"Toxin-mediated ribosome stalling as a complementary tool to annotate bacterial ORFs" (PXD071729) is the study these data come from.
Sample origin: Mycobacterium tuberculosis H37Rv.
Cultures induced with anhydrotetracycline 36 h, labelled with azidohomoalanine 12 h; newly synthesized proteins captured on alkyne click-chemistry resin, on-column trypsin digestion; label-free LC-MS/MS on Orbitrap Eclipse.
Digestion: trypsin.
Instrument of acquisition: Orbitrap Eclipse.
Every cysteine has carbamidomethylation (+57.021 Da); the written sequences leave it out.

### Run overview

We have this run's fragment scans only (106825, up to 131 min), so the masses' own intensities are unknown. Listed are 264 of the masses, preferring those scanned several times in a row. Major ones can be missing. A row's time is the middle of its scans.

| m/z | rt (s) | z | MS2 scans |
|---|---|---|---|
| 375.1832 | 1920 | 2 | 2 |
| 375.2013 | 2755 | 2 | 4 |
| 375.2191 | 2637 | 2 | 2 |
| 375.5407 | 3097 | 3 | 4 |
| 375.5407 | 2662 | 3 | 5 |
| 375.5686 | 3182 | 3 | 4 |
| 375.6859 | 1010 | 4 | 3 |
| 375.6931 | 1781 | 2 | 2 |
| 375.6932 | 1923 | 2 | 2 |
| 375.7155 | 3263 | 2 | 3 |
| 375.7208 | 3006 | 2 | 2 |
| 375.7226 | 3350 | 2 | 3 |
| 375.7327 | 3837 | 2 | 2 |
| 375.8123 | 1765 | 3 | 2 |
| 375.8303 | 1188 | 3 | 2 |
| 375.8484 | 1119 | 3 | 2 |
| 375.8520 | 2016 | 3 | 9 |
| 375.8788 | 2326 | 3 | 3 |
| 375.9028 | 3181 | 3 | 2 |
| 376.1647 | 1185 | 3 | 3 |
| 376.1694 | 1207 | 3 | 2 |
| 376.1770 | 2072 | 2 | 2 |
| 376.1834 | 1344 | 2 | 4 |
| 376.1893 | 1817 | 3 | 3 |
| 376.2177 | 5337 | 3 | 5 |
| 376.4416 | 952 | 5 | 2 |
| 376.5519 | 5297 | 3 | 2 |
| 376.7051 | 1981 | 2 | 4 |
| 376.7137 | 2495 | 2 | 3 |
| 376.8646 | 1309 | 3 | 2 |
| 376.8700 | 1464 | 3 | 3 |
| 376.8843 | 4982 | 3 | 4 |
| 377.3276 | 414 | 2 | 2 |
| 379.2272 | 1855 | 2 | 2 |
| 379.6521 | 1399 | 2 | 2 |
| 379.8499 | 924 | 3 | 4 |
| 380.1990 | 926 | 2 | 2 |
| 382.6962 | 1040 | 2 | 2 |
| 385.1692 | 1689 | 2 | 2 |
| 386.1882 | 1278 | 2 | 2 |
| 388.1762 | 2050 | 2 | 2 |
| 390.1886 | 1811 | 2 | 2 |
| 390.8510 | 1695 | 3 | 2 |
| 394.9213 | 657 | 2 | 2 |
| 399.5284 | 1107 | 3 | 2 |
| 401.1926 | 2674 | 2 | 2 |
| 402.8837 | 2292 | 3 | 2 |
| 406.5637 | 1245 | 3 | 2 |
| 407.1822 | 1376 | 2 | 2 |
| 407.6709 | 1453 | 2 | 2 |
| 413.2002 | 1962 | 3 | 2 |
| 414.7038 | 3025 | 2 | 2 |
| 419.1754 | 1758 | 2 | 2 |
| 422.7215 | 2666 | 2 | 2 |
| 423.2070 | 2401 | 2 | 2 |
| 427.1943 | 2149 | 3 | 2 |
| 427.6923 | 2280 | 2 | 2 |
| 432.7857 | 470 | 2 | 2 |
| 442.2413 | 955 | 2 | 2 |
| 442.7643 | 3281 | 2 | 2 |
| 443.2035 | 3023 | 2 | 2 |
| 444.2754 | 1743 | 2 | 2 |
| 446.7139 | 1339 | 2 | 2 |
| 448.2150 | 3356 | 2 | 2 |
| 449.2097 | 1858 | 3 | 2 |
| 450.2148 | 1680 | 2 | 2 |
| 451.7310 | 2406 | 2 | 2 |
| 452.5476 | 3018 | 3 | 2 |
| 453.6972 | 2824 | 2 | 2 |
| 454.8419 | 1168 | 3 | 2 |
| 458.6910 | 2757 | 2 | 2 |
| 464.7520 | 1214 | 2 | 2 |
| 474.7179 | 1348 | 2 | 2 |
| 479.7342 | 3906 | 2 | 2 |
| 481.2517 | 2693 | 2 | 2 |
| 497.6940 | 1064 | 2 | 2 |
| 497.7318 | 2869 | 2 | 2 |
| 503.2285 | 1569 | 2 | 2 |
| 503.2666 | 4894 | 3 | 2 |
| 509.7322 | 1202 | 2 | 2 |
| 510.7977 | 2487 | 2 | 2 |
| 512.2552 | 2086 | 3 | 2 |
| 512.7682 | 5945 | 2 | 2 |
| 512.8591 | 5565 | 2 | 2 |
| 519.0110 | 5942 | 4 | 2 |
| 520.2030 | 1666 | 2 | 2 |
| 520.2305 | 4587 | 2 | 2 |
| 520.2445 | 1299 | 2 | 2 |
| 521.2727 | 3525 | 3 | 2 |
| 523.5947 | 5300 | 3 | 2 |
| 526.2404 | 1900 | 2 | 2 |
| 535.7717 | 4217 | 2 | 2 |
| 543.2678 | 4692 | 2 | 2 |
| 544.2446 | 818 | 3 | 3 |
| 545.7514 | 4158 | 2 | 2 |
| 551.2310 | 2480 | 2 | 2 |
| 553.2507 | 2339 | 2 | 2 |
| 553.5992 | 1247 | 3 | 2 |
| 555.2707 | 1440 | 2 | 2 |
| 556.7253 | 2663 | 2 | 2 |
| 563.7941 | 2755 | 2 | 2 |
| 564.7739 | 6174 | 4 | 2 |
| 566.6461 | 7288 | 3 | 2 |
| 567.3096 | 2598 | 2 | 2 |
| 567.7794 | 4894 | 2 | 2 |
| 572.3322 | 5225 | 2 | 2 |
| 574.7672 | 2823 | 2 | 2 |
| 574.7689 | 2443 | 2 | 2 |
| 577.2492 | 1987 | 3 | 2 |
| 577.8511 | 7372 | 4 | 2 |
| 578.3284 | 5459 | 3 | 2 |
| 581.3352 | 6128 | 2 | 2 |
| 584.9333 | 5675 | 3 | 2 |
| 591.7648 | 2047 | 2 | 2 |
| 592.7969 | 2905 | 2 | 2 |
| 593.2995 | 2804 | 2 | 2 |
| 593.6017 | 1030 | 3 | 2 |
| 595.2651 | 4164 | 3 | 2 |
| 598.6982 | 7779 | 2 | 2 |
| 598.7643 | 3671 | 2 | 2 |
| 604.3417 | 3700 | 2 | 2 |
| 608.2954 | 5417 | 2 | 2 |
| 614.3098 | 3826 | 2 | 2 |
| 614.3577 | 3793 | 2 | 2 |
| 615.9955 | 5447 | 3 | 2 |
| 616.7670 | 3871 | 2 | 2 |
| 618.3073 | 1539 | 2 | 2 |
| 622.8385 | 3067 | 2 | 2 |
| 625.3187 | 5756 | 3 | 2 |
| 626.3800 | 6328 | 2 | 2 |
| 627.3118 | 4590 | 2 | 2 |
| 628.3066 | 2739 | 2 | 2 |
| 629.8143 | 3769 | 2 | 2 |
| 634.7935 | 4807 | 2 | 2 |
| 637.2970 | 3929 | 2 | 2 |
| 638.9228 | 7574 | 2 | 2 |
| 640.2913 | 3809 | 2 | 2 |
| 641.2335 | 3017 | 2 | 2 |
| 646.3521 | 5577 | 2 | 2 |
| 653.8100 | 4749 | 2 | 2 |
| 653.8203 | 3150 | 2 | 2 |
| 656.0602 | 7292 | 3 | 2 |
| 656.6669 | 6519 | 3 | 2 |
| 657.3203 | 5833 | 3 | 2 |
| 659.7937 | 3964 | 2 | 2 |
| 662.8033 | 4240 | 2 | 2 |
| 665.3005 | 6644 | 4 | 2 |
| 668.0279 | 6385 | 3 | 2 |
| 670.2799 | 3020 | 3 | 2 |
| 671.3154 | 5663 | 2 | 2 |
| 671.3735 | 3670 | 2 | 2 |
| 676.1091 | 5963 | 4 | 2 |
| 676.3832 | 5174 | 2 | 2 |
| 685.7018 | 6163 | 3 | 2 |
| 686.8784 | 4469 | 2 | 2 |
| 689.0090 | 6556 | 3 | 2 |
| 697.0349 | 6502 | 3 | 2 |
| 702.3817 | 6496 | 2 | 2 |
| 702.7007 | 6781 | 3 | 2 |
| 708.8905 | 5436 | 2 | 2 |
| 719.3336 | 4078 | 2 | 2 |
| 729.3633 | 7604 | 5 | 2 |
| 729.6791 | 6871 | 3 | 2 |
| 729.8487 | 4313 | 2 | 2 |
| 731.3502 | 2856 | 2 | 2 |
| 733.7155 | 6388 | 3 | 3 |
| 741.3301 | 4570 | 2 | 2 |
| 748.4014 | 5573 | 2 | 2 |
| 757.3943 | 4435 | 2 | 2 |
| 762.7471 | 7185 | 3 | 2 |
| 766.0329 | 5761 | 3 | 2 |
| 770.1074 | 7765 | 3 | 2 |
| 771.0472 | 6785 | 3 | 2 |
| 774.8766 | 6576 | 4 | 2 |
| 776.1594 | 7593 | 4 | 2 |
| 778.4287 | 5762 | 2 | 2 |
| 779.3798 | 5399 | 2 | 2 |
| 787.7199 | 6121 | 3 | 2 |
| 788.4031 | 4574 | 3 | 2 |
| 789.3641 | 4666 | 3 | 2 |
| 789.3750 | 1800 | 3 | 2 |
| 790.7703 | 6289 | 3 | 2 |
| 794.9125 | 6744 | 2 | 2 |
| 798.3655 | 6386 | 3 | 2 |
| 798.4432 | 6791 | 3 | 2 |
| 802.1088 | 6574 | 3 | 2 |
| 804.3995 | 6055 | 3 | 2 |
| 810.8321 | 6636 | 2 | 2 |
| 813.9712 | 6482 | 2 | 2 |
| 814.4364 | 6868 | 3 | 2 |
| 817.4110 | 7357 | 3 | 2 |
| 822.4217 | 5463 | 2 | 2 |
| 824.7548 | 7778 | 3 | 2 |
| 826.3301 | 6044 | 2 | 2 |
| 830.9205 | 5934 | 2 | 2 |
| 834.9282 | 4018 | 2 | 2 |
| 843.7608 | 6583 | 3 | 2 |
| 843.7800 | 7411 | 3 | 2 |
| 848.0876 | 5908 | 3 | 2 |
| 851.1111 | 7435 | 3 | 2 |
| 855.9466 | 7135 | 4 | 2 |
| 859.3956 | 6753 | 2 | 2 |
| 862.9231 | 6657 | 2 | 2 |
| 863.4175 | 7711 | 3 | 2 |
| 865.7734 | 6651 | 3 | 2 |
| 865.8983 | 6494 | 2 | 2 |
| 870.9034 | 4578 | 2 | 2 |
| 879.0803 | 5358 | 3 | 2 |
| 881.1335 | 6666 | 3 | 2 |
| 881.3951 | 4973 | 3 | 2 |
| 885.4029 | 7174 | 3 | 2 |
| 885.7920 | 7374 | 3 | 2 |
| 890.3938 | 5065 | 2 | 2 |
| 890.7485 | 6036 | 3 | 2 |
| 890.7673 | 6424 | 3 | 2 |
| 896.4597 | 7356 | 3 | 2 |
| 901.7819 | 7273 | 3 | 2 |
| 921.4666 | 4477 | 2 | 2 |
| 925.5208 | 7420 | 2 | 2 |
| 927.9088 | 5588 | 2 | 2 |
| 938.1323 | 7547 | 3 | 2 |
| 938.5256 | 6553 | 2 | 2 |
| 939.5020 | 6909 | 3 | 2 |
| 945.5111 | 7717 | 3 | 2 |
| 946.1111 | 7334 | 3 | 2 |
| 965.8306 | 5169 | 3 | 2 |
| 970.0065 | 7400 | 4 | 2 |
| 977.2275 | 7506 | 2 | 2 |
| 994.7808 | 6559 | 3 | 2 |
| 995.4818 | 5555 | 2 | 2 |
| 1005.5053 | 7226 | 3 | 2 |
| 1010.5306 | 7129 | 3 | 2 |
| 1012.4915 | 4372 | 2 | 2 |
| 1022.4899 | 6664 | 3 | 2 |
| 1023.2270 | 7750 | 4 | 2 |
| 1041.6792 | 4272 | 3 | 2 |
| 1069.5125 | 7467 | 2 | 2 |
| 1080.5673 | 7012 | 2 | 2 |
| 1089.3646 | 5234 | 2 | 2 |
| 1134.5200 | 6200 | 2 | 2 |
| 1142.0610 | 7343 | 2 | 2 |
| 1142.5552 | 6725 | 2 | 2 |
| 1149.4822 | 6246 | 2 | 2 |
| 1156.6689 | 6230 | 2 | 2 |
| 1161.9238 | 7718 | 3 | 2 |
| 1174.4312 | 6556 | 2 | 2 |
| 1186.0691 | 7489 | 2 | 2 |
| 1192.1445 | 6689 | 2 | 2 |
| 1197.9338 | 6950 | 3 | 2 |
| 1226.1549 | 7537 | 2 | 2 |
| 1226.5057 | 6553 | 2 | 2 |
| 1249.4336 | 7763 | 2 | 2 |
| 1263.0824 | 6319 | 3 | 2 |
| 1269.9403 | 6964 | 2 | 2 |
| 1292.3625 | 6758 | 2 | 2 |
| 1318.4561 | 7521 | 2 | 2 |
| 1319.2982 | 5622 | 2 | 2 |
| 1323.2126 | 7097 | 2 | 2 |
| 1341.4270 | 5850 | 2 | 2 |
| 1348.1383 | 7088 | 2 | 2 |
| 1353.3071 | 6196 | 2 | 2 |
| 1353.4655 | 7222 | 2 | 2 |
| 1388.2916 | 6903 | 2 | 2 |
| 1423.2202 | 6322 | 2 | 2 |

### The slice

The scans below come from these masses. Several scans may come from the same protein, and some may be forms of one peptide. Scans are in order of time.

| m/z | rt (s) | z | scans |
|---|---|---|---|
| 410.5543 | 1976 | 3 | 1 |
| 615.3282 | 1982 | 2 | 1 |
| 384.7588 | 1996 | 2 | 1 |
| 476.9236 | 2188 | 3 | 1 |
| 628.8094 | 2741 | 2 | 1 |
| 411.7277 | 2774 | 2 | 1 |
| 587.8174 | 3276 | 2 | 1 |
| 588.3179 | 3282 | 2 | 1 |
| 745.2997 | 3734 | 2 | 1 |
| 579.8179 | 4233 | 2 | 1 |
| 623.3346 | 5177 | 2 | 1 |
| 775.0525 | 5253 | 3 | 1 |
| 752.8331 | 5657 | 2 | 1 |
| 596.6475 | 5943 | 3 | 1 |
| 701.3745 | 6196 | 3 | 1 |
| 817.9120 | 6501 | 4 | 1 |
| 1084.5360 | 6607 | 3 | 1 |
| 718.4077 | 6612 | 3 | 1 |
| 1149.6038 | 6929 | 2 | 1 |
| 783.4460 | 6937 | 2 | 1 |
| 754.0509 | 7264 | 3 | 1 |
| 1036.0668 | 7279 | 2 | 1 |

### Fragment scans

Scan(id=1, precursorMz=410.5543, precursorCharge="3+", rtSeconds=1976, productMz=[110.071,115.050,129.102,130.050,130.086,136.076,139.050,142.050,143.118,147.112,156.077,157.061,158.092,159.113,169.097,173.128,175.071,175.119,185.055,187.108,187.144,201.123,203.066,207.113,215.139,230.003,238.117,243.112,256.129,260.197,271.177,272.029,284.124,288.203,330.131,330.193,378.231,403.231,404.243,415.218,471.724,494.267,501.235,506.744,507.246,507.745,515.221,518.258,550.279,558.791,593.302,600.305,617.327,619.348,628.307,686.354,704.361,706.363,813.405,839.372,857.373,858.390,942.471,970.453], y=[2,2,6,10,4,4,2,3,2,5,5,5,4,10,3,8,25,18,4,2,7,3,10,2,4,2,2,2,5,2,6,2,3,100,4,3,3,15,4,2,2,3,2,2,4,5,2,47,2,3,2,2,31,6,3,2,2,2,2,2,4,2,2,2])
Leading candidate: LEDRNPTGSIK (confidence 0.90)
Source protein: O-phosphoserine sulfhydrylase (cysM, P9WP53)
Marked peaks:
  147.11 y1
  260.20 y2
  404.24 y4
  494.27 y9^2
  558.79 y10^2
  628.31 b5
  970.45 b9
  129.10 y1-18
  130.09 y1-17
  550.28 y10-17^2
  215.14 a2

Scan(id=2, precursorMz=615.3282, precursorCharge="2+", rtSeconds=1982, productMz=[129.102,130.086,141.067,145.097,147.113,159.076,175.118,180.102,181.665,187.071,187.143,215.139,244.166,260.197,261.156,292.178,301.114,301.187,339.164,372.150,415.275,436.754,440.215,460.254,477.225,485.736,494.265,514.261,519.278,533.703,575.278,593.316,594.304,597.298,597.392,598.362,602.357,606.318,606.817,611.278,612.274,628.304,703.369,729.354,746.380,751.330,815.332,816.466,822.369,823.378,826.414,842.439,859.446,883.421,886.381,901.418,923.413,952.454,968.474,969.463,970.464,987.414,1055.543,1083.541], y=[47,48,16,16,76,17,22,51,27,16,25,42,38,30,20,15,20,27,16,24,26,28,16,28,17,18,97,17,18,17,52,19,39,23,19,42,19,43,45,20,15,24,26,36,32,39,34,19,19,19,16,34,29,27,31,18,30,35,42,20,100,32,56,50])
The same neutral mass as scan 1, in a different charge state and at about the same time. The peaks in common include scan 1's b5, b9, y1, y2 and y9^2.
Leading candidate: LEDRNPTGSIK (confidence 0.99)
Source protein: O-phosphoserine sulfhydrylase (cysM, P9WP53)
Marked peaks:
  147.11 y1
  260.20 y2
  602.36 y6
  436.75 y8^2
  494.27 y9^2
  514.26 b4
  628.30 b5
  826.41 b7
  883.42 b8
  970.46 b9
  485.74 b9^2
  1083.54 b10
  129.10 y1-18
  130.09 y1-17
  611.28 b5-17
  952.45 b9-18
  477.23 b9-17^2
  215.14 a2
  1055.54 a10
  606.32 precursor-18^2
  606.82 precursor-17^2

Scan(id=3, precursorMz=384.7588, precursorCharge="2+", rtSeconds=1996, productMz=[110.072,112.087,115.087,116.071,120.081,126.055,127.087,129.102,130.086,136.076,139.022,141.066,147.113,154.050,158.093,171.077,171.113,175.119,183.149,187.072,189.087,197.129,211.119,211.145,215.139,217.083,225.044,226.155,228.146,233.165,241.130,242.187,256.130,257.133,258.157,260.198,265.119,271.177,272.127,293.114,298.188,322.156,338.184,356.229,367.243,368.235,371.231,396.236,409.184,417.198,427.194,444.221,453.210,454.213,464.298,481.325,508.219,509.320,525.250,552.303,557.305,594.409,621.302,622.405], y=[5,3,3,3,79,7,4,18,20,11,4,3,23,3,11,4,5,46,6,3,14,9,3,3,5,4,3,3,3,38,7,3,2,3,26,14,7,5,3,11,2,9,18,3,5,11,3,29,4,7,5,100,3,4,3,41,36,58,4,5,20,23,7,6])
Leading candidate: RAPALIK (confidence 0.85); something unlisted (confidence 0.15)
Source protein: UTP--glucose-1-phosphate uridylyltransferase (galU, O05576)
Marked peaks:
  147.11 y1
  260.20 y2
  228.15 b2
  396.24 b4
  509.32 b5
  622.41 b6
  129.10 y1-18
  130.09 y1-17
  242.19 y2-18
  211.12 b2-17
  481.33 a5
  594.41 a6
  112.09 immonium R-17

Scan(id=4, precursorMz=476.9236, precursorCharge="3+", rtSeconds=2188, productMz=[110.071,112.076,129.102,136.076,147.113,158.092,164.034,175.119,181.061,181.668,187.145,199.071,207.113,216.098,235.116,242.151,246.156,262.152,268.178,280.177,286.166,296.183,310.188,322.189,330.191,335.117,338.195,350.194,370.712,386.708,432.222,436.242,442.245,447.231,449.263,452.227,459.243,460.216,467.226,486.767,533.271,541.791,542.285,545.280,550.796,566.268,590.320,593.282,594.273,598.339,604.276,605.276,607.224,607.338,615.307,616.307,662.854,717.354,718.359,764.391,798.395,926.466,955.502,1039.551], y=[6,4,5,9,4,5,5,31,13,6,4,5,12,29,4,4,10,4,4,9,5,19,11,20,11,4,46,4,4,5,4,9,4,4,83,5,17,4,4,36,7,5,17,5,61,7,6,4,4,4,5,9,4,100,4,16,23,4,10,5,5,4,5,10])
Leading candidate: SQLQTVRPSAADR (confidence 0.99)
Source protein: ECF RNA polymerase sigma factor SigG (sigG, P9WGG5)
Marked peaks:
  175.12 y1
  432.22 y4
  616.31 y6
  386.71 y7^2
  436.24 y8^2
  486.77 y9^2
  550.80 y10^2
  607.34 y11^2
  216.10 b2
  158.09 y1-17
  955.50 y9-17
  541.79 y10-18^2
  542.29 y10-17^2
  662.85 y12-17^2
  199.07 b2-17
  242.15 internal QL

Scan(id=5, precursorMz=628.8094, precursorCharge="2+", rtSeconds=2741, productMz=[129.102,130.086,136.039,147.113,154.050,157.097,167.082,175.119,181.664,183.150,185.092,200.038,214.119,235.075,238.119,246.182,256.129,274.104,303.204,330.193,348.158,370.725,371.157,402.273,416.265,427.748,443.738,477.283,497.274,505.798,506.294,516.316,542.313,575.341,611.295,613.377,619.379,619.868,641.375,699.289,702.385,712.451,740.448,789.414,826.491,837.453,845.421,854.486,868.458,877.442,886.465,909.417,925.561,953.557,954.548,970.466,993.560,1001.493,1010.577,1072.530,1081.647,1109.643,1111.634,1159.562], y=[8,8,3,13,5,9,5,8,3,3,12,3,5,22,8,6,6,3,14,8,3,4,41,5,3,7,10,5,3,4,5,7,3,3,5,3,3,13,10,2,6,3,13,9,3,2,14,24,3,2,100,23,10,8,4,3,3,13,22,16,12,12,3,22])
Leading candidate: PSADPSGELVER (confidence 0.99)
Source protein: ECF RNA polymerase sigma factor SigG (sigG, P9WGG5)
Marked peaks:
  175.12 y1
  516.32 y4
  702.39 y6
  789.41 y7
  886.47 y8
  443.74 y8^2
  1001.49 y9
  1072.53 y10
  1159.56 y11
  185.09 b2
  256.13 b3
  371.16 b4
  868.46 y8-18
  167.08 b2-18
  238.12 b3-18
  157.10 a2
  274.10 internal SAD

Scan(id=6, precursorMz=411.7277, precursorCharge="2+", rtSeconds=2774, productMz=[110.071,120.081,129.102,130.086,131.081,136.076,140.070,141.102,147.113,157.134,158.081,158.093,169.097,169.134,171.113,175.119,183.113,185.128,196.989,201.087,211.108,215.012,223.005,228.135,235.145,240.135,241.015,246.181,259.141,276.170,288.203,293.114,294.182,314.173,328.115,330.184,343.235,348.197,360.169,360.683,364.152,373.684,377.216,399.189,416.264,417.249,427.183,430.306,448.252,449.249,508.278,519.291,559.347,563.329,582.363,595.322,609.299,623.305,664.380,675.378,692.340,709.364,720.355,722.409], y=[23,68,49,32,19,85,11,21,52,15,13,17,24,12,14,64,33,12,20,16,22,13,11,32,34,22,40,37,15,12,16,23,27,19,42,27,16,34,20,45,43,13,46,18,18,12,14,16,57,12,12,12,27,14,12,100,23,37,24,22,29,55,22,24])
Leading candidate: LNFATTR (confidence 0.99)
Source protein: cysteine-S-conjugate beta-lyase (Rv0075, O53620)
Marked peaks:
  175.12 y1
  276.17 y2
  377.22 y3
  448.25 y4
  595.32 y5
  709.36 y6
  228.14 b2
  158.09 y1-17
  259.14 y2-17
  692.34 y6-17
  211.11 b2-17
  120.08 immonium F

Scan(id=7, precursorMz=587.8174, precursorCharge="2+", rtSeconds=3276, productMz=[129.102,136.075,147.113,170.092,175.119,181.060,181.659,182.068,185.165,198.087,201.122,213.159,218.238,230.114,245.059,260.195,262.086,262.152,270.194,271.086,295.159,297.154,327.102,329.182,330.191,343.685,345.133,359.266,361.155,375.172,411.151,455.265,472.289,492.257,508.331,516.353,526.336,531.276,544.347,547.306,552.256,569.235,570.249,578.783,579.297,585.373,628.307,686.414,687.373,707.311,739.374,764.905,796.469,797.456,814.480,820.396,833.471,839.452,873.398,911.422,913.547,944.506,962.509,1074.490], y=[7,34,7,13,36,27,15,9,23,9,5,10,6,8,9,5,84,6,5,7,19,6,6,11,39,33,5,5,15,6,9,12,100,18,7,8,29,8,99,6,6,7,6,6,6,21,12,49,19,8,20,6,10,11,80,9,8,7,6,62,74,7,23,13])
Leading candidate: NM[Oxidation]VQTIPLSR (confidence 0.99)
Source protein: Uncharacterized oxidoreductase Rv0769 (Rv0769, P9WGQ9)
Marked peaks:
  175.12 y1
  262.15 y2
  472.29 y4
  585.37 y5
  686.41 y6
  814.48 y7
  913.55 y8
  262.09 b2
  361.16 b3
  455.27 y4-17
  796.47 y7-18
  797.46 y7-17
  198.09 b2-64
  245.06 b2-17
  297.15 b3-64
  201.12 internal LS
  230.11 internal QT
  329.18 internal VQT
  375.17 internal M[Oxidation]VQ
Another precursor seems to contribute: GDLRGEPADYPPPGYR/3 at m/z 587.28, with y4 492.26, b6 628.31, b9 911.42, b10 1074.49

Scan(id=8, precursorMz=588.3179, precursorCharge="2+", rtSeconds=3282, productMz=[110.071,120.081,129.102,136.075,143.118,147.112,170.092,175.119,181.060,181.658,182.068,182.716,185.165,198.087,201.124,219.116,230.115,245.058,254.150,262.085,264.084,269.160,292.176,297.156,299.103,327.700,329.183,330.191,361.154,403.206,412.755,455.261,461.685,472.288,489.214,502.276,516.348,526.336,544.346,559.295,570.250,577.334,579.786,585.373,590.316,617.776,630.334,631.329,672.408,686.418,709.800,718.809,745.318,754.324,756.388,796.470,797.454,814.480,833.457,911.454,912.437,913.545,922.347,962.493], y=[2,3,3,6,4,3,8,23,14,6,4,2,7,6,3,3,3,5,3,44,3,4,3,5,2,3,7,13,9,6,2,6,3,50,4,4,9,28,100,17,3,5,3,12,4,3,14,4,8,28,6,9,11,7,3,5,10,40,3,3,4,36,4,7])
Leading candidate: NM[Oxidation]VQTIPLSR at M+1 (confidence 0.99)
Source protein: Uncharacterized oxidoreductase Rv0769 (Rv0769, P9WGQ9)
Marked peaks:
  175.12 y1
  472.29 y4
  585.37 y5
  686.42 y6
  814.48 y7
  913.55 y8
  262.09 b2
  361.15 b3
  489.21 b4
  455.26 y4-17
  796.47 y7-18
  797.45 y7-17
  198.09 b2-64
  245.06 b2-17
  297.16 b3-64
  201.12 internal LS
  230.12 internal QT
  329.18 internal VQT

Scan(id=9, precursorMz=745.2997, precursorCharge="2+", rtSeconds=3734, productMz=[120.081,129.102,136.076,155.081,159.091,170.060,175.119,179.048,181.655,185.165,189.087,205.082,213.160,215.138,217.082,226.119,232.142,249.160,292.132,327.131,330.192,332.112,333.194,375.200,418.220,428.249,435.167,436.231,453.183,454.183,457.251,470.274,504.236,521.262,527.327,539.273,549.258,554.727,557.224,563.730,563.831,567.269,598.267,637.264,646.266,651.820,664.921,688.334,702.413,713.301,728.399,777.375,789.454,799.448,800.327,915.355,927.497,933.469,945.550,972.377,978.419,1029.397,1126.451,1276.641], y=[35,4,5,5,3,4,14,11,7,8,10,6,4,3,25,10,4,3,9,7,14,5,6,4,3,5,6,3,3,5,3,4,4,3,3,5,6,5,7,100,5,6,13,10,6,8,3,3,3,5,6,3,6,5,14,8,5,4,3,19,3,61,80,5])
Leading candidate: TDFPGGDSDEMYR (confidence 0.99)
Source protein: Possible glyoxalase II (Hydroxyacylglutathione hydrolase) (GLX II) (Rv0634c, I6Y4A5)
Marked peaks:
  175.12 y1
  598.27 y4
  713.30 y5
  800.33 y6
  915.36 y7
  972.38 y8
  1029.40 y9
  1126.45 y10
  563.73 y10^2
  637.26 y11^2
  217.08 b2
  554.73 y10-18^2
  189.09 a2
  155.08 internal PG
  327.13 internal PGGD
  332.11 internal SDE
  120.08 immonium F
  136.08 immonium Y

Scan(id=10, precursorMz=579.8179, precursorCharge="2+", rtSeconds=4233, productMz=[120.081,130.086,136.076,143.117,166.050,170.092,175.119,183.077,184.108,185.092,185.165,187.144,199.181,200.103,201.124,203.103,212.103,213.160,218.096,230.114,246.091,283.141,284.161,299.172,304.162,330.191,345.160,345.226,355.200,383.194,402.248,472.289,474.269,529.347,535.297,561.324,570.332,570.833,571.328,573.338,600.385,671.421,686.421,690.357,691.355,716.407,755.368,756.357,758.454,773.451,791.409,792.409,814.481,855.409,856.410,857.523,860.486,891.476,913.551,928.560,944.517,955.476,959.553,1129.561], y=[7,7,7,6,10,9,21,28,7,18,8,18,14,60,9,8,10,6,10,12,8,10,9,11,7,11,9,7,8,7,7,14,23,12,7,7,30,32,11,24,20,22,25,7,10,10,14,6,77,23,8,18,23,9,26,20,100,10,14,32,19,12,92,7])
Against scan 7, this peptide measures about 16.00 Da lighter. Recurring here: scan 7's y1, y4, y6, y7 and y8. Shifted by that mass: that scan's b2 to 246.09, b3 to 345.16.
Leading candidate: NMVQTIPLSR (confidence 0.90)
Source protein: Uncharacterized oxidoreductase Rv0769 (Rv0769, P9WGQ9)
Marked peaks:
  175.12 y1
  472.29 y4
  686.42 y6
  814.48 y7
  913.55 y8
  246.09 b2
  345.16 b3
  218.10 a2
Another precursor seems to contribute: QTAVSAAALGLR/2 at m/z 579.34, with b2 230.11, y3 345.23, y5 529.35, y6 600.39, y7 671.42, y8 758.45, y9 857.52, y10 928.56

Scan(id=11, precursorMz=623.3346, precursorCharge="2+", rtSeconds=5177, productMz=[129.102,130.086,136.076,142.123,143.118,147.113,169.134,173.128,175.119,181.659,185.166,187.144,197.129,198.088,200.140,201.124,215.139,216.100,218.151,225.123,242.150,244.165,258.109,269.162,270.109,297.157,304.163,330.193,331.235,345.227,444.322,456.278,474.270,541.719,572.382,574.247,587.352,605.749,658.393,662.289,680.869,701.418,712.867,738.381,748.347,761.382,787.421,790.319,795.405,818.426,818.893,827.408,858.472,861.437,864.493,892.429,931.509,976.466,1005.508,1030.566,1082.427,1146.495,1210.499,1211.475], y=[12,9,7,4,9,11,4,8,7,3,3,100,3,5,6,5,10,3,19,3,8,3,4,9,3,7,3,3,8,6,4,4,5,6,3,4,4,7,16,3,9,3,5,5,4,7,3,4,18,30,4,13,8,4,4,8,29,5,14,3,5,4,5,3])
Leading candidate: GGTVLCAIEVAR (confidence 0.99)
Source protein: UTP--glucose-1-phosphate uridylyltransferase (galU, O05576)
Marked peaks:
  175.12 y1
  345.23 y3
  474.27 y4
  587.35 y5
  658.39 y6
  818.43 y7
  931.51 y8
  1030.57 y9
  216.10 b3
  198.09 b3-18
  297.16 b4-18
Another precursor seems to contribute: TLNDM[Oxidation]RQEYEQLIAK/3 at m/z 623.31, with y1 147.11, b2 215.14, y2 218.15, y3 331.24, y4 444.32, y5 572.38, y7 864.49

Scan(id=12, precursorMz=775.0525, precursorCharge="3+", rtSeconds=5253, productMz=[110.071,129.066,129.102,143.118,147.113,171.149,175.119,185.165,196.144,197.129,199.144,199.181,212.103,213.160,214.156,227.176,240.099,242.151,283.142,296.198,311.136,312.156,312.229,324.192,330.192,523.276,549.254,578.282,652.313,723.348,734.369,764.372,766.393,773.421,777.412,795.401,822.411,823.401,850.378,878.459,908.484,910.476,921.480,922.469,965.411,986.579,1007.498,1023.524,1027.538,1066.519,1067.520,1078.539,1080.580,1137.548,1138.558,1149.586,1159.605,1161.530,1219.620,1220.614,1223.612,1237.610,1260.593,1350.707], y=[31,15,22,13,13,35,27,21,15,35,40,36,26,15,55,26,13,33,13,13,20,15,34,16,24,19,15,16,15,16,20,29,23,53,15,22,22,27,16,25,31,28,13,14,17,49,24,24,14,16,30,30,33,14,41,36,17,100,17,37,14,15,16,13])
Leading candidate: QIVADGGTAIHVPVDVSDEDSAK (confidence 0.90)
Source protein: Uncharacterized oxidoreductase Rv0769 (Rv0769, P9WGQ9)
Marked peaks:
  147.11 y1
  549.25 y5
  850.38 y8
  965.41 y9
  1161.53 y11
  1260.59 y12
  242.15 b2
  129.10 y1-18
  324.19 b3-17
  795.40 b9-18
  908.48 b10-18
  523.28 b11-18^2
  214.16 a2
  296.20 internal VPV
  312.16 internal PVD
  110.07 immonium H

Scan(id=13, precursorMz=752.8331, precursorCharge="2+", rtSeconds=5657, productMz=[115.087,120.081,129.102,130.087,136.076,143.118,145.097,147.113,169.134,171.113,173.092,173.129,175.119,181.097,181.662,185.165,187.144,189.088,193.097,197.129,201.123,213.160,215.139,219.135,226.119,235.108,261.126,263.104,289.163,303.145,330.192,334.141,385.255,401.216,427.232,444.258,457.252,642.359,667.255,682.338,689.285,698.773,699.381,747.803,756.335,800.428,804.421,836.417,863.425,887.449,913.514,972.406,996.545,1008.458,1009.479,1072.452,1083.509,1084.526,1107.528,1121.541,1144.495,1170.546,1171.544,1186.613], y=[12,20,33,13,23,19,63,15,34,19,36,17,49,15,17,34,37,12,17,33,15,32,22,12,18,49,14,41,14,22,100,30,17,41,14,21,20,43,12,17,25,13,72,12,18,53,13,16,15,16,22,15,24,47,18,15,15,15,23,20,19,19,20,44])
Leading candidate: DFAVGDM[Oxidation]FATQMR (confidence 0.80); DFAVGDMFATQM[Oxidation]R (confidence 0.10)
The doubt is over which residue is modified.
Source protein: Possible glyoxalase II (Hydroxyacylglutathione hydrolase) (GLX II) (Rv0634c, I6Y4A5)
Marked peaks for the leading candidate:
  175.12 y1
  1072.45 y9
  1171.54 y10
  263.10 b2
  334.14 b3
  836.42 y7-64
  1008.46 y9-64
  1107.53 y10-64
  235.11 a2
  120.08 immonium F
Another precursor seems to contribute: IVATATSGADPVIM[Oxidation]LTGPTPATR/3 at m/z 752.73, with b2 213.16, y4 444.26, y6 642.36, y7 699.38, y8 800.43, b10 887.45, y9 913.51

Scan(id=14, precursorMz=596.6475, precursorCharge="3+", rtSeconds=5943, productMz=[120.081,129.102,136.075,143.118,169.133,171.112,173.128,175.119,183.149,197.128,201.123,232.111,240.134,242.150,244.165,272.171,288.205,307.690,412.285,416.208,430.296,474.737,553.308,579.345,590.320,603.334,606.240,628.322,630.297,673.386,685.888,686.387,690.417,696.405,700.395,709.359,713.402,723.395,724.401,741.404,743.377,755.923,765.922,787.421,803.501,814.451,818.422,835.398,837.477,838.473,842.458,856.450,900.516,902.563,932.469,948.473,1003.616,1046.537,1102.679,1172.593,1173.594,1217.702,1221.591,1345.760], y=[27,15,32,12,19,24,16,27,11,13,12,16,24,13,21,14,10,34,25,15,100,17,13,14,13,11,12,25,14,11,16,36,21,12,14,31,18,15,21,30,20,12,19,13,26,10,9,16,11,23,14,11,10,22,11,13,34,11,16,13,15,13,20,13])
Leading candidate: VTGIPVGDLITHEHGDK (confidence 0.60); something unlisted (confidence 0.40)
Source protein: Possible glyoxalase II (Hydroxyacylglutathione hydrolase) (GLX II) (Rv0634c, I6Y4A5), if the peptide is right
Marked peaks:
  1221.59 y11
  709.36 y13^2
  201.12 b2
  129.10 y1-18
  240.13 b3-18
  173.13 a2
Another precursor seems to contribute: LGAAMGADVTVLSQSLKK/3 at m/z 597.00, with b2 171.11, b3 242.15, y6 690.42, y7 803.50, y8 902.56, y9 1003.62, y10 1102.68, y11 1217.70, y13 1345.76

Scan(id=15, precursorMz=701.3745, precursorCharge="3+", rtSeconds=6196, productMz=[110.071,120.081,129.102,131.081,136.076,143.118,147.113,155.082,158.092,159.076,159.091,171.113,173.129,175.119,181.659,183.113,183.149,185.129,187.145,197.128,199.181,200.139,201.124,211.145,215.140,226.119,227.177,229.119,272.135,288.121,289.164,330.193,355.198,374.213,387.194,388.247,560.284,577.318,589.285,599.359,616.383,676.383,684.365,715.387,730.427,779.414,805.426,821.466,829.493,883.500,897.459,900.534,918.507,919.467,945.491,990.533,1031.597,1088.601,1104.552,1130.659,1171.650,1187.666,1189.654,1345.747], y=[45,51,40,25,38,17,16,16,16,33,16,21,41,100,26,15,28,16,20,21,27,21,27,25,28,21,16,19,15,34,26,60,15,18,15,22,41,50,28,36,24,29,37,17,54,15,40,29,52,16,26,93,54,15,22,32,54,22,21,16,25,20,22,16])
Leading candidate: SAEVADAIGTSTVAVNSLLQR (confidence 0.99)
Source protein: ECF RNA polymerase sigma factor SigG (sigG, P9WGG5)
Marked peaks:
  175.12 y1
  616.38 y5
  730.43 y6
  829.49 y7
  900.53 y8
  1187.67 y11
  1345.75 y13
  159.08 b2
  288.12 b3
  387.19 b4
  158.09 y1-17
  599.36 y5-17
  883.50 y8-17
  131.08 a2

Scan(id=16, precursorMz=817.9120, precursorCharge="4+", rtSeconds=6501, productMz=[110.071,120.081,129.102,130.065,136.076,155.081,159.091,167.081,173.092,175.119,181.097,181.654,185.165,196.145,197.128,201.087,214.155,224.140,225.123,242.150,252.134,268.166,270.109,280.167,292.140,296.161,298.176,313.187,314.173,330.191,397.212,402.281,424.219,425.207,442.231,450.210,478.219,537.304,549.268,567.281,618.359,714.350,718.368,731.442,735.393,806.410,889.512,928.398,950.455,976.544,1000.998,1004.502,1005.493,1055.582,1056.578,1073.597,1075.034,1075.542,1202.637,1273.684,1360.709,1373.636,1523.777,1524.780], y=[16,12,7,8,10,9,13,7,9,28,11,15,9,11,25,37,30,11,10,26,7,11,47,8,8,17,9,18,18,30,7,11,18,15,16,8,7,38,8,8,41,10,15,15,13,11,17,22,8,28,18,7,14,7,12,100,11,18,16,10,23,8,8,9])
Leading candidate: QLAELPGDPTVFPGHWYSAEPSASLSEVKR (confidence 0.99)
Source protein: Possible glyoxalase II (Hydroxyacylglutathione hydrolase) (GLX II) (Rv0634c, I6Y4A5)
Marked peaks:
  175.12 y1
  402.28 y3
  618.36 y5
  731.44 y6
  889.51 y8
  976.54 y9
  1073.60 y10
  537.30 y10^2
  1202.64 y11
  1273.68 y12
  1360.71 y13
  1523.78 y14
  1001.00 y18^2
  242.15 b2
  313.19 b3
  442.23 b4
  1055.58 y10-18
  1056.58 y10-17
  224.14 b2-18
  225.12 b2-17
  296.16 b3-17
  424.22 b4-18
  425.21 b4-17
  806.41 b8-18
  1004.50 b10-18
  1005.49 b10-17
  214.16 a2
  155.08 internal PG
  173.09 internal AE-28
  201.09 internal AE
  268.17 internal LPG
  270.11 internal PGD
  280.17 internal PTV-18
  292.14 internal PGH
  298.18 internal PTV
  314.17 internal LAE
  397.21 internal ELPG
  478.22 internal PGHW
  567.28 internal PGDPTV
  110.07 immonium H
  120.08 immonium F
  136.08 immonium Y
  159.09 immonium W
  1524.78 y14 isotope

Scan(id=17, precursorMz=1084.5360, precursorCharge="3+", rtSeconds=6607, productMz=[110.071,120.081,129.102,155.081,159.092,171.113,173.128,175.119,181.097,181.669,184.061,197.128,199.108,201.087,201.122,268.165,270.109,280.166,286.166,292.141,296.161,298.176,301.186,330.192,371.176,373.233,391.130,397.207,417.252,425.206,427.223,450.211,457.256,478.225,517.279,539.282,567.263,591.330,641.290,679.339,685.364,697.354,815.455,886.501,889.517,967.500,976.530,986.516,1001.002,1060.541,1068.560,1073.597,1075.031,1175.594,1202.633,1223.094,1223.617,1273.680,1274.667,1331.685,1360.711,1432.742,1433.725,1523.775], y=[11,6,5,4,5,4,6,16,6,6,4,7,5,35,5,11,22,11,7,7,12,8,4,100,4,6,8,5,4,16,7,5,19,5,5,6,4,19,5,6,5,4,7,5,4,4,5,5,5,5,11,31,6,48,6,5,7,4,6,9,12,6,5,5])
Against scan 16, the neutral mass is about 17.03 Da lighter. The peaks in common include scan 16's y8, y9, y10, y11, y12, y13, y14 and y18^2. Shifted by that mass: that scan's b3 to 296.16, b4 to 425.21.
Leading candidate: [Gln->pyro-Glu]-QLAELPGDPTVFPGHWYSAEPSASLSEVKR (confidence 0.90)
Source protein: Possible glyoxalase II (Hydroxyacylglutathione hydrolase) (GLX II) (Rv0634c, I6Y4A5)
Marked peaks:
  175.12 y1
  889.52 y8
  976.53 y9
  1073.60 y10
  1202.63 y11
  1273.68 y12
  1360.71 y13
  1523.78 y14
  1001.00 y18^2
  1223.09 y22^2
  296.16 b3
  425.21 b4
  197.13 a2
  268.17 a3
  397.21 a4
  270.11 internal PGD
  280.17 internal PTV-18
  292.14 internal PGH
  298.18 internal PTV
  110.07 immonium H
  120.08 immonium F
  159.09 immonium W

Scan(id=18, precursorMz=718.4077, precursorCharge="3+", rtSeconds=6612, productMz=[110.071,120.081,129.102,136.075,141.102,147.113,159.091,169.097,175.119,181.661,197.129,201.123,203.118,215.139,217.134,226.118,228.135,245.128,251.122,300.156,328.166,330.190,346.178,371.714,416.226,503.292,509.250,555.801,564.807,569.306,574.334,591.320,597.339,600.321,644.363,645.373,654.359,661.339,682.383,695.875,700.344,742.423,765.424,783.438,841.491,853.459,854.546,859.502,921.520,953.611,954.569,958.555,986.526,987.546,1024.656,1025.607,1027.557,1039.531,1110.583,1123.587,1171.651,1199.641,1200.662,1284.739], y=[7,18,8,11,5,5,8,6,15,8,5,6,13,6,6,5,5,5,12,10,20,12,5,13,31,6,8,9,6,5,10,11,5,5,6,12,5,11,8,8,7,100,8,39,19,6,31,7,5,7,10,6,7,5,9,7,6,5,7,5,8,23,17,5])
Leading candidate: SRPEVLTPFTAIVPAAGLGTR (confidence 0.99)
Source protein: UTP--glucose-1-phosphate uridylyltransferase (galU, O05576)
Marked peaks:
  175.12 y1
  503.29 y5
  574.33 y6
  645.37 y7
  742.42 y8
  371.71 y8^2
  841.49 y9
  954.57 y10
  1025.61 y11
  569.31 b5
  682.38 b6
  783.44 b7
  1027.56 b9
  564.81 b10^2
  1199.64 b11
  600.32 b11^2
  765.42 b7-18
  1110.58 b10-18
  555.80 b10-18^2
  591.32 b11-18^2
  1171.65 a11
  141.10 internal PA-28
  169.10 internal PA
  197.13 internal VP
  215.14 internal LT
  217.13 internal PF-28
  228.14 internal GLG
  245.13 internal PF
  328.17 internal TPF-18
  346.18 internal TPF
  120.08 immonium F

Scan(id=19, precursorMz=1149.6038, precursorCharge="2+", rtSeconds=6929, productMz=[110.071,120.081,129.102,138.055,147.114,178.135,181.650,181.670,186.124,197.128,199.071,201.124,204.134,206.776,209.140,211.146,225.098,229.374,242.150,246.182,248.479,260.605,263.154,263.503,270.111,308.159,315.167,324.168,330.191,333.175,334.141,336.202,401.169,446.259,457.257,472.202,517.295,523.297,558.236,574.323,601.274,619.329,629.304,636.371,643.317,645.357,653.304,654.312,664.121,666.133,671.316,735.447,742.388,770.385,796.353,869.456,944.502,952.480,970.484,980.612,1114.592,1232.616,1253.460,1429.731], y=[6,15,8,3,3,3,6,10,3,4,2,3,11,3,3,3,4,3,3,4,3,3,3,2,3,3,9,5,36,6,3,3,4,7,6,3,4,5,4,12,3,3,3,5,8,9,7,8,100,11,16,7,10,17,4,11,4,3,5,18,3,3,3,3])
Leading candidate: LGFESHVVTVDGLDALAGALEGK (confidence 0.99)
Source protein: Probable cytoplasmic peptidase PepQ (pepQ, I6YDN6)
Marked peaks:
  147.11 y1
  204.13 y2
  333.18 y3
  446.26 y4
  517.30 y5
  574.32 y6
  645.36 y7
  944.50 y10
  1114.59 y12
  1429.73 y15
  671.32 b6
  770.39 b7
  869.46 b8
  970.48 b9
  129.10 y1-18
  186.12 y2-18
  315.17 y3-18
  653.30 b6-18
  952.48 b9-18
  643.32 a6
  742.39 a7
  242.15 internal LAG
  324.17 internal SHV
  334.14 internal GFE
  336.20 internal HVV
  401.17 internal DGLD
  110.07 immonium H
  120.08 immonium F

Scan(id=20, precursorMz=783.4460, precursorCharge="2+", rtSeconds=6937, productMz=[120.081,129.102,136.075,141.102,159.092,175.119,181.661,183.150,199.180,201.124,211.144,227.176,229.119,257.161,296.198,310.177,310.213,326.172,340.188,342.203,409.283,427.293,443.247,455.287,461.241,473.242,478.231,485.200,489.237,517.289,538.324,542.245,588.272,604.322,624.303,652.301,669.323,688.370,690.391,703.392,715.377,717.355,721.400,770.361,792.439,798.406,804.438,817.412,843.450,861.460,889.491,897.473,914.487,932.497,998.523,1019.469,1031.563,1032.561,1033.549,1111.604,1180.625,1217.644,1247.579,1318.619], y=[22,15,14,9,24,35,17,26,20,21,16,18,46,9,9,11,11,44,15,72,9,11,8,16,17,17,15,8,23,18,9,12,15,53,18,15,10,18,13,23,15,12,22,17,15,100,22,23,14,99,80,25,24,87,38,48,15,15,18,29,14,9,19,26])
Leading candidate: LDLLLTVPLDYYK (confidence 0.99)
Source protein: Uncharacterized oxidoreductase Rv0769 (Rv0769, P9WGQ9)
Marked peaks:
  310.18 y2
  473.24 y3
  588.27 y4
  798.41 y6
  897.47 y7
  998.52 y8
  1111.60 y9
  229.12 b2
  342.20 b3
  455.29 b4
  129.10 y1-18
  201.12 a2
  427.29 a4
  310.21 internal VPL
  326.17 internal PLD
  489.24 internal PLDY
  652.30 internal PLDYY
  136.08 immonium Y
Another precursor seems to contribute: KYDAPLESDIDAVAGTVSGWVR/3 at m/z 783.73, with y1 175.12, b4 478.23, y4 517.29, y5 604.32, b6 688.37, y6 703.39, y7 804.44, b7 817.41, y8 861.46, y9 932.50, b9 1019.47, y10 1031.56, b11 1247.58, b12 1318.62

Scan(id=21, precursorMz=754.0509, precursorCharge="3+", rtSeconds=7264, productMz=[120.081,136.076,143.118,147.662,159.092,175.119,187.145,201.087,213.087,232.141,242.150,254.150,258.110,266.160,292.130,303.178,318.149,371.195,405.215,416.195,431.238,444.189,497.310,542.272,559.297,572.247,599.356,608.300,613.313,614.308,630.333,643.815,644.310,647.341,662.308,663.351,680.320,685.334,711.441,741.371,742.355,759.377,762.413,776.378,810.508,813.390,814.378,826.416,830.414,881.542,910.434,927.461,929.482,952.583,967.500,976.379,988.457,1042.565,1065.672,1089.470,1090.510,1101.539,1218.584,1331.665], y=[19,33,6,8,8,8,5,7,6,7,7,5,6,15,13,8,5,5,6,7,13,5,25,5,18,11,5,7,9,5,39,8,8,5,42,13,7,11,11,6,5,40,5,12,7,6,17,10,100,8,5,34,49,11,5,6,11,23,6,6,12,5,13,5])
Leading candidate: AADWQLEIYQLVAEAQQAGR (confidence 0.99)
Source protein: Probable cytoplasmic peptidase PepQ (pepQ, I6YDN6)
Marked peaks:
  175.12 y1
  232.14 y2
  303.18 y3
  431.24 y4
  559.30 y5
  630.33 y6
  759.38 y7
  830.41 y8
  929.48 y9
  1042.57 y10
  258.11 b3
  444.19 b4
  572.25 b5
  685.33 b6
  814.38 b7
  927.46 b8
  1218.58 b10
  1331.67 b11
  542.27 y5-17
  613.31 y6-17
  741.37 y7-18
  742.36 y7-17
  813.39 y8-17
  910.43 b8-17
  416.20 a4
  201.09 internal AE
  242.15 internal QL
  292.13 internal YQ
  371.20 internal QLE
  405.22 internal IYQ
  136.08 immonium Y
  159.09 immonium W
Another precursor seems to contribute: FGATHVYPDINAALM[Oxidation]GIAEVTYGLM[Oxidation]AQK/4 at m/z 754.13, with y6 663.35, b7 776.38, y7 826.42, b9 988.46, b10 1101.54

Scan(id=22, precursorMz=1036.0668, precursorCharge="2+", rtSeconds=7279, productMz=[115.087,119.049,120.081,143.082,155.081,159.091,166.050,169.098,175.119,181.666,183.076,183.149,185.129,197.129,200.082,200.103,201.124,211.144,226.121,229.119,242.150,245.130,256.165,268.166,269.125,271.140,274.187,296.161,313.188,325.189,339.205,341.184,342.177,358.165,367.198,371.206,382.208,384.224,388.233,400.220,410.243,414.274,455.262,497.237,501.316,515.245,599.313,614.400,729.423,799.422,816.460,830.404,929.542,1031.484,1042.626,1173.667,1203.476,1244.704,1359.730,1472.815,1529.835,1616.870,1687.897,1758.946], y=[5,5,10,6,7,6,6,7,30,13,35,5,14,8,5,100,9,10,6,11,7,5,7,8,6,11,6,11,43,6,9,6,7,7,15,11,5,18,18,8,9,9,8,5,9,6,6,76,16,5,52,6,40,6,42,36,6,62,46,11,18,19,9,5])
Leading candidate: AQIAASGLDAMLISDLINVR (confidence 0.99)
Source protein: Probable cytoplasmic peptidase PepQ (pepQ, I6YDN6)
Marked peaks:
  175.12 y1
  274.19 y2
  388.23 y3
  501.32 y4
  614.40 y5
  729.42 y6
  816.46 y7
  929.54 y8
  1042.63 y9
  1173.67 y10
  1244.70 y11
  1359.73 y12
  1472.82 y13
  1529.84 y14
  1616.87 y15
  1687.90 y16
  1758.95 y17
  200.10 b2
  313.19 b3
  384.22 b4
  455.26 b5
  599.31 b7
  371.21 y3-17
  183.08 b2-17
  296.16 b3-17
  367.20 b4-17
  115.09 internal AA-28
  143.08 internal AA
  185.13 internal IA
  201.12 internal IS
  229.12 internal LD
  242.15 internal QI
  245.13 internal ML
  256.17 internal IAA

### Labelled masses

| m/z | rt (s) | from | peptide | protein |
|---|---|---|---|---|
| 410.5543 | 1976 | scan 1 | LEDRNPTGSIK | cysM |
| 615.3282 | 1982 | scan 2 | LEDRNPTGSIK | cysM |
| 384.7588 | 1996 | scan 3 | RAPALIK | galU |
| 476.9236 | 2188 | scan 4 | SQLQTVRPSAADR | sigG |
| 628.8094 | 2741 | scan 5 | PSADPSGELVER | sigG |
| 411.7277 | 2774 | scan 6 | LNFATTR | cysteine-S-conjugate beta-lyase (O53620) |
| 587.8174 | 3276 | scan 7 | NM[Oxidation]VQTIPLSR | Rv0769 |
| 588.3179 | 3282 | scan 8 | NM[Oxidation]VQTIPLSR at M+1 | Rv0769 |
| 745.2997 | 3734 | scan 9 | TDFPGGDSDEMYR | Possible glyoxalase II (Hydroxyacylglutathione hydrolase) (GLX II) (I6Y4A5) |
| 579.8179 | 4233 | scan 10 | NMVQTIPLSR | Rv0769 |
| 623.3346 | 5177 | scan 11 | GGTVLCAIEVAR | galU |
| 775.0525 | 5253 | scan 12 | QIVADGGTAIHVPVDVSDEDSAK | Rv0769 |
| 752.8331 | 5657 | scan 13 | DFAVGDM[Oxidation]FATQMR (site uncertain) | Possible glyoxalase II (Hydroxyacylglutathione hydrolase) (GLX II) (I6Y4A5) |
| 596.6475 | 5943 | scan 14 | VTGIPVGDLITHEHGDK (uncertain) | Possible glyoxalase II (Hydroxyacylglutathione hydrolase) (GLX II) (I6Y4A5), if the peptide is right |
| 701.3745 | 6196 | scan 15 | SAEVADAIGTSTVAVNSLLQR | sigG |
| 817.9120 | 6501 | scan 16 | QLAELPGDPTVFPGHWYSAEPSASLSEVKR | Possible glyoxalase II (Hydroxyacylglutathione hydrolase) (GLX II) (I6Y4A5) |
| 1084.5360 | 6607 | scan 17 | [Gln->pyro-Glu]-QLAELPGDPTVFPGHWYSAEPSASLSEVKR | Possible glyoxalase II (Hydroxyacylglutathione hydrolase) (GLX II) (I6Y4A5) |
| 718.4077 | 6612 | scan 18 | SRPEVLTPFTAIVPAAGLGTR | galU |
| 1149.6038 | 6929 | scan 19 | LGFESHVVTVDGLDALAGALEGK | pepQ |
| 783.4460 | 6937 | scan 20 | LDLLLTVPLDYYK | Rv0769 |
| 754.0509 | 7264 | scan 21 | AADWQLEIYQLVAEAQQAGR | pepQ |
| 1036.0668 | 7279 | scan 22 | AQIAASGLDAMLISDLINVR | pepQ |

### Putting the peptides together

- Scans 3, 11 and 18: 3 peptides of UTP--glucose-1-phosphate uridylyltransferase (galU, O05576). These scans cover residues 2-22, 97-103 and 159-170 of its 306 residues.
- Scans 4, 5 and 15: 3 peptides of ECF RNA polymerase sigma factor SigG (sigG, P9WGG5). These scans cover residues 138-149, 207-227 and 230-242 of its 370 residues.
- Scans 7, 8, 10, 12 and 20: 3 peptides of Uncharacterized oxidoreductase Rv0769 (Rv0769, P9WGQ9). These scans cover residues 47-69, 97-109 and 202-211 of its 248 residues.
- Scans 9, 13, 16 and 17: 3 peptides of Possible glyoxalase II (Hydroxyacylglutathione hydrolase) (GLX II) (Rv0634c, I6Y4A5). These scans cover residues 16-28, 173-185 and 189-218 of its 237 residues. Scan 14 may belong here too.
- Scans 19, 21 and 22: 3 peptides of Probable cytoplasmic peptidase PepQ (pepQ, I6YDN6). These scans cover residues 12-31, 95-117 and 242-261 of its 372 residues.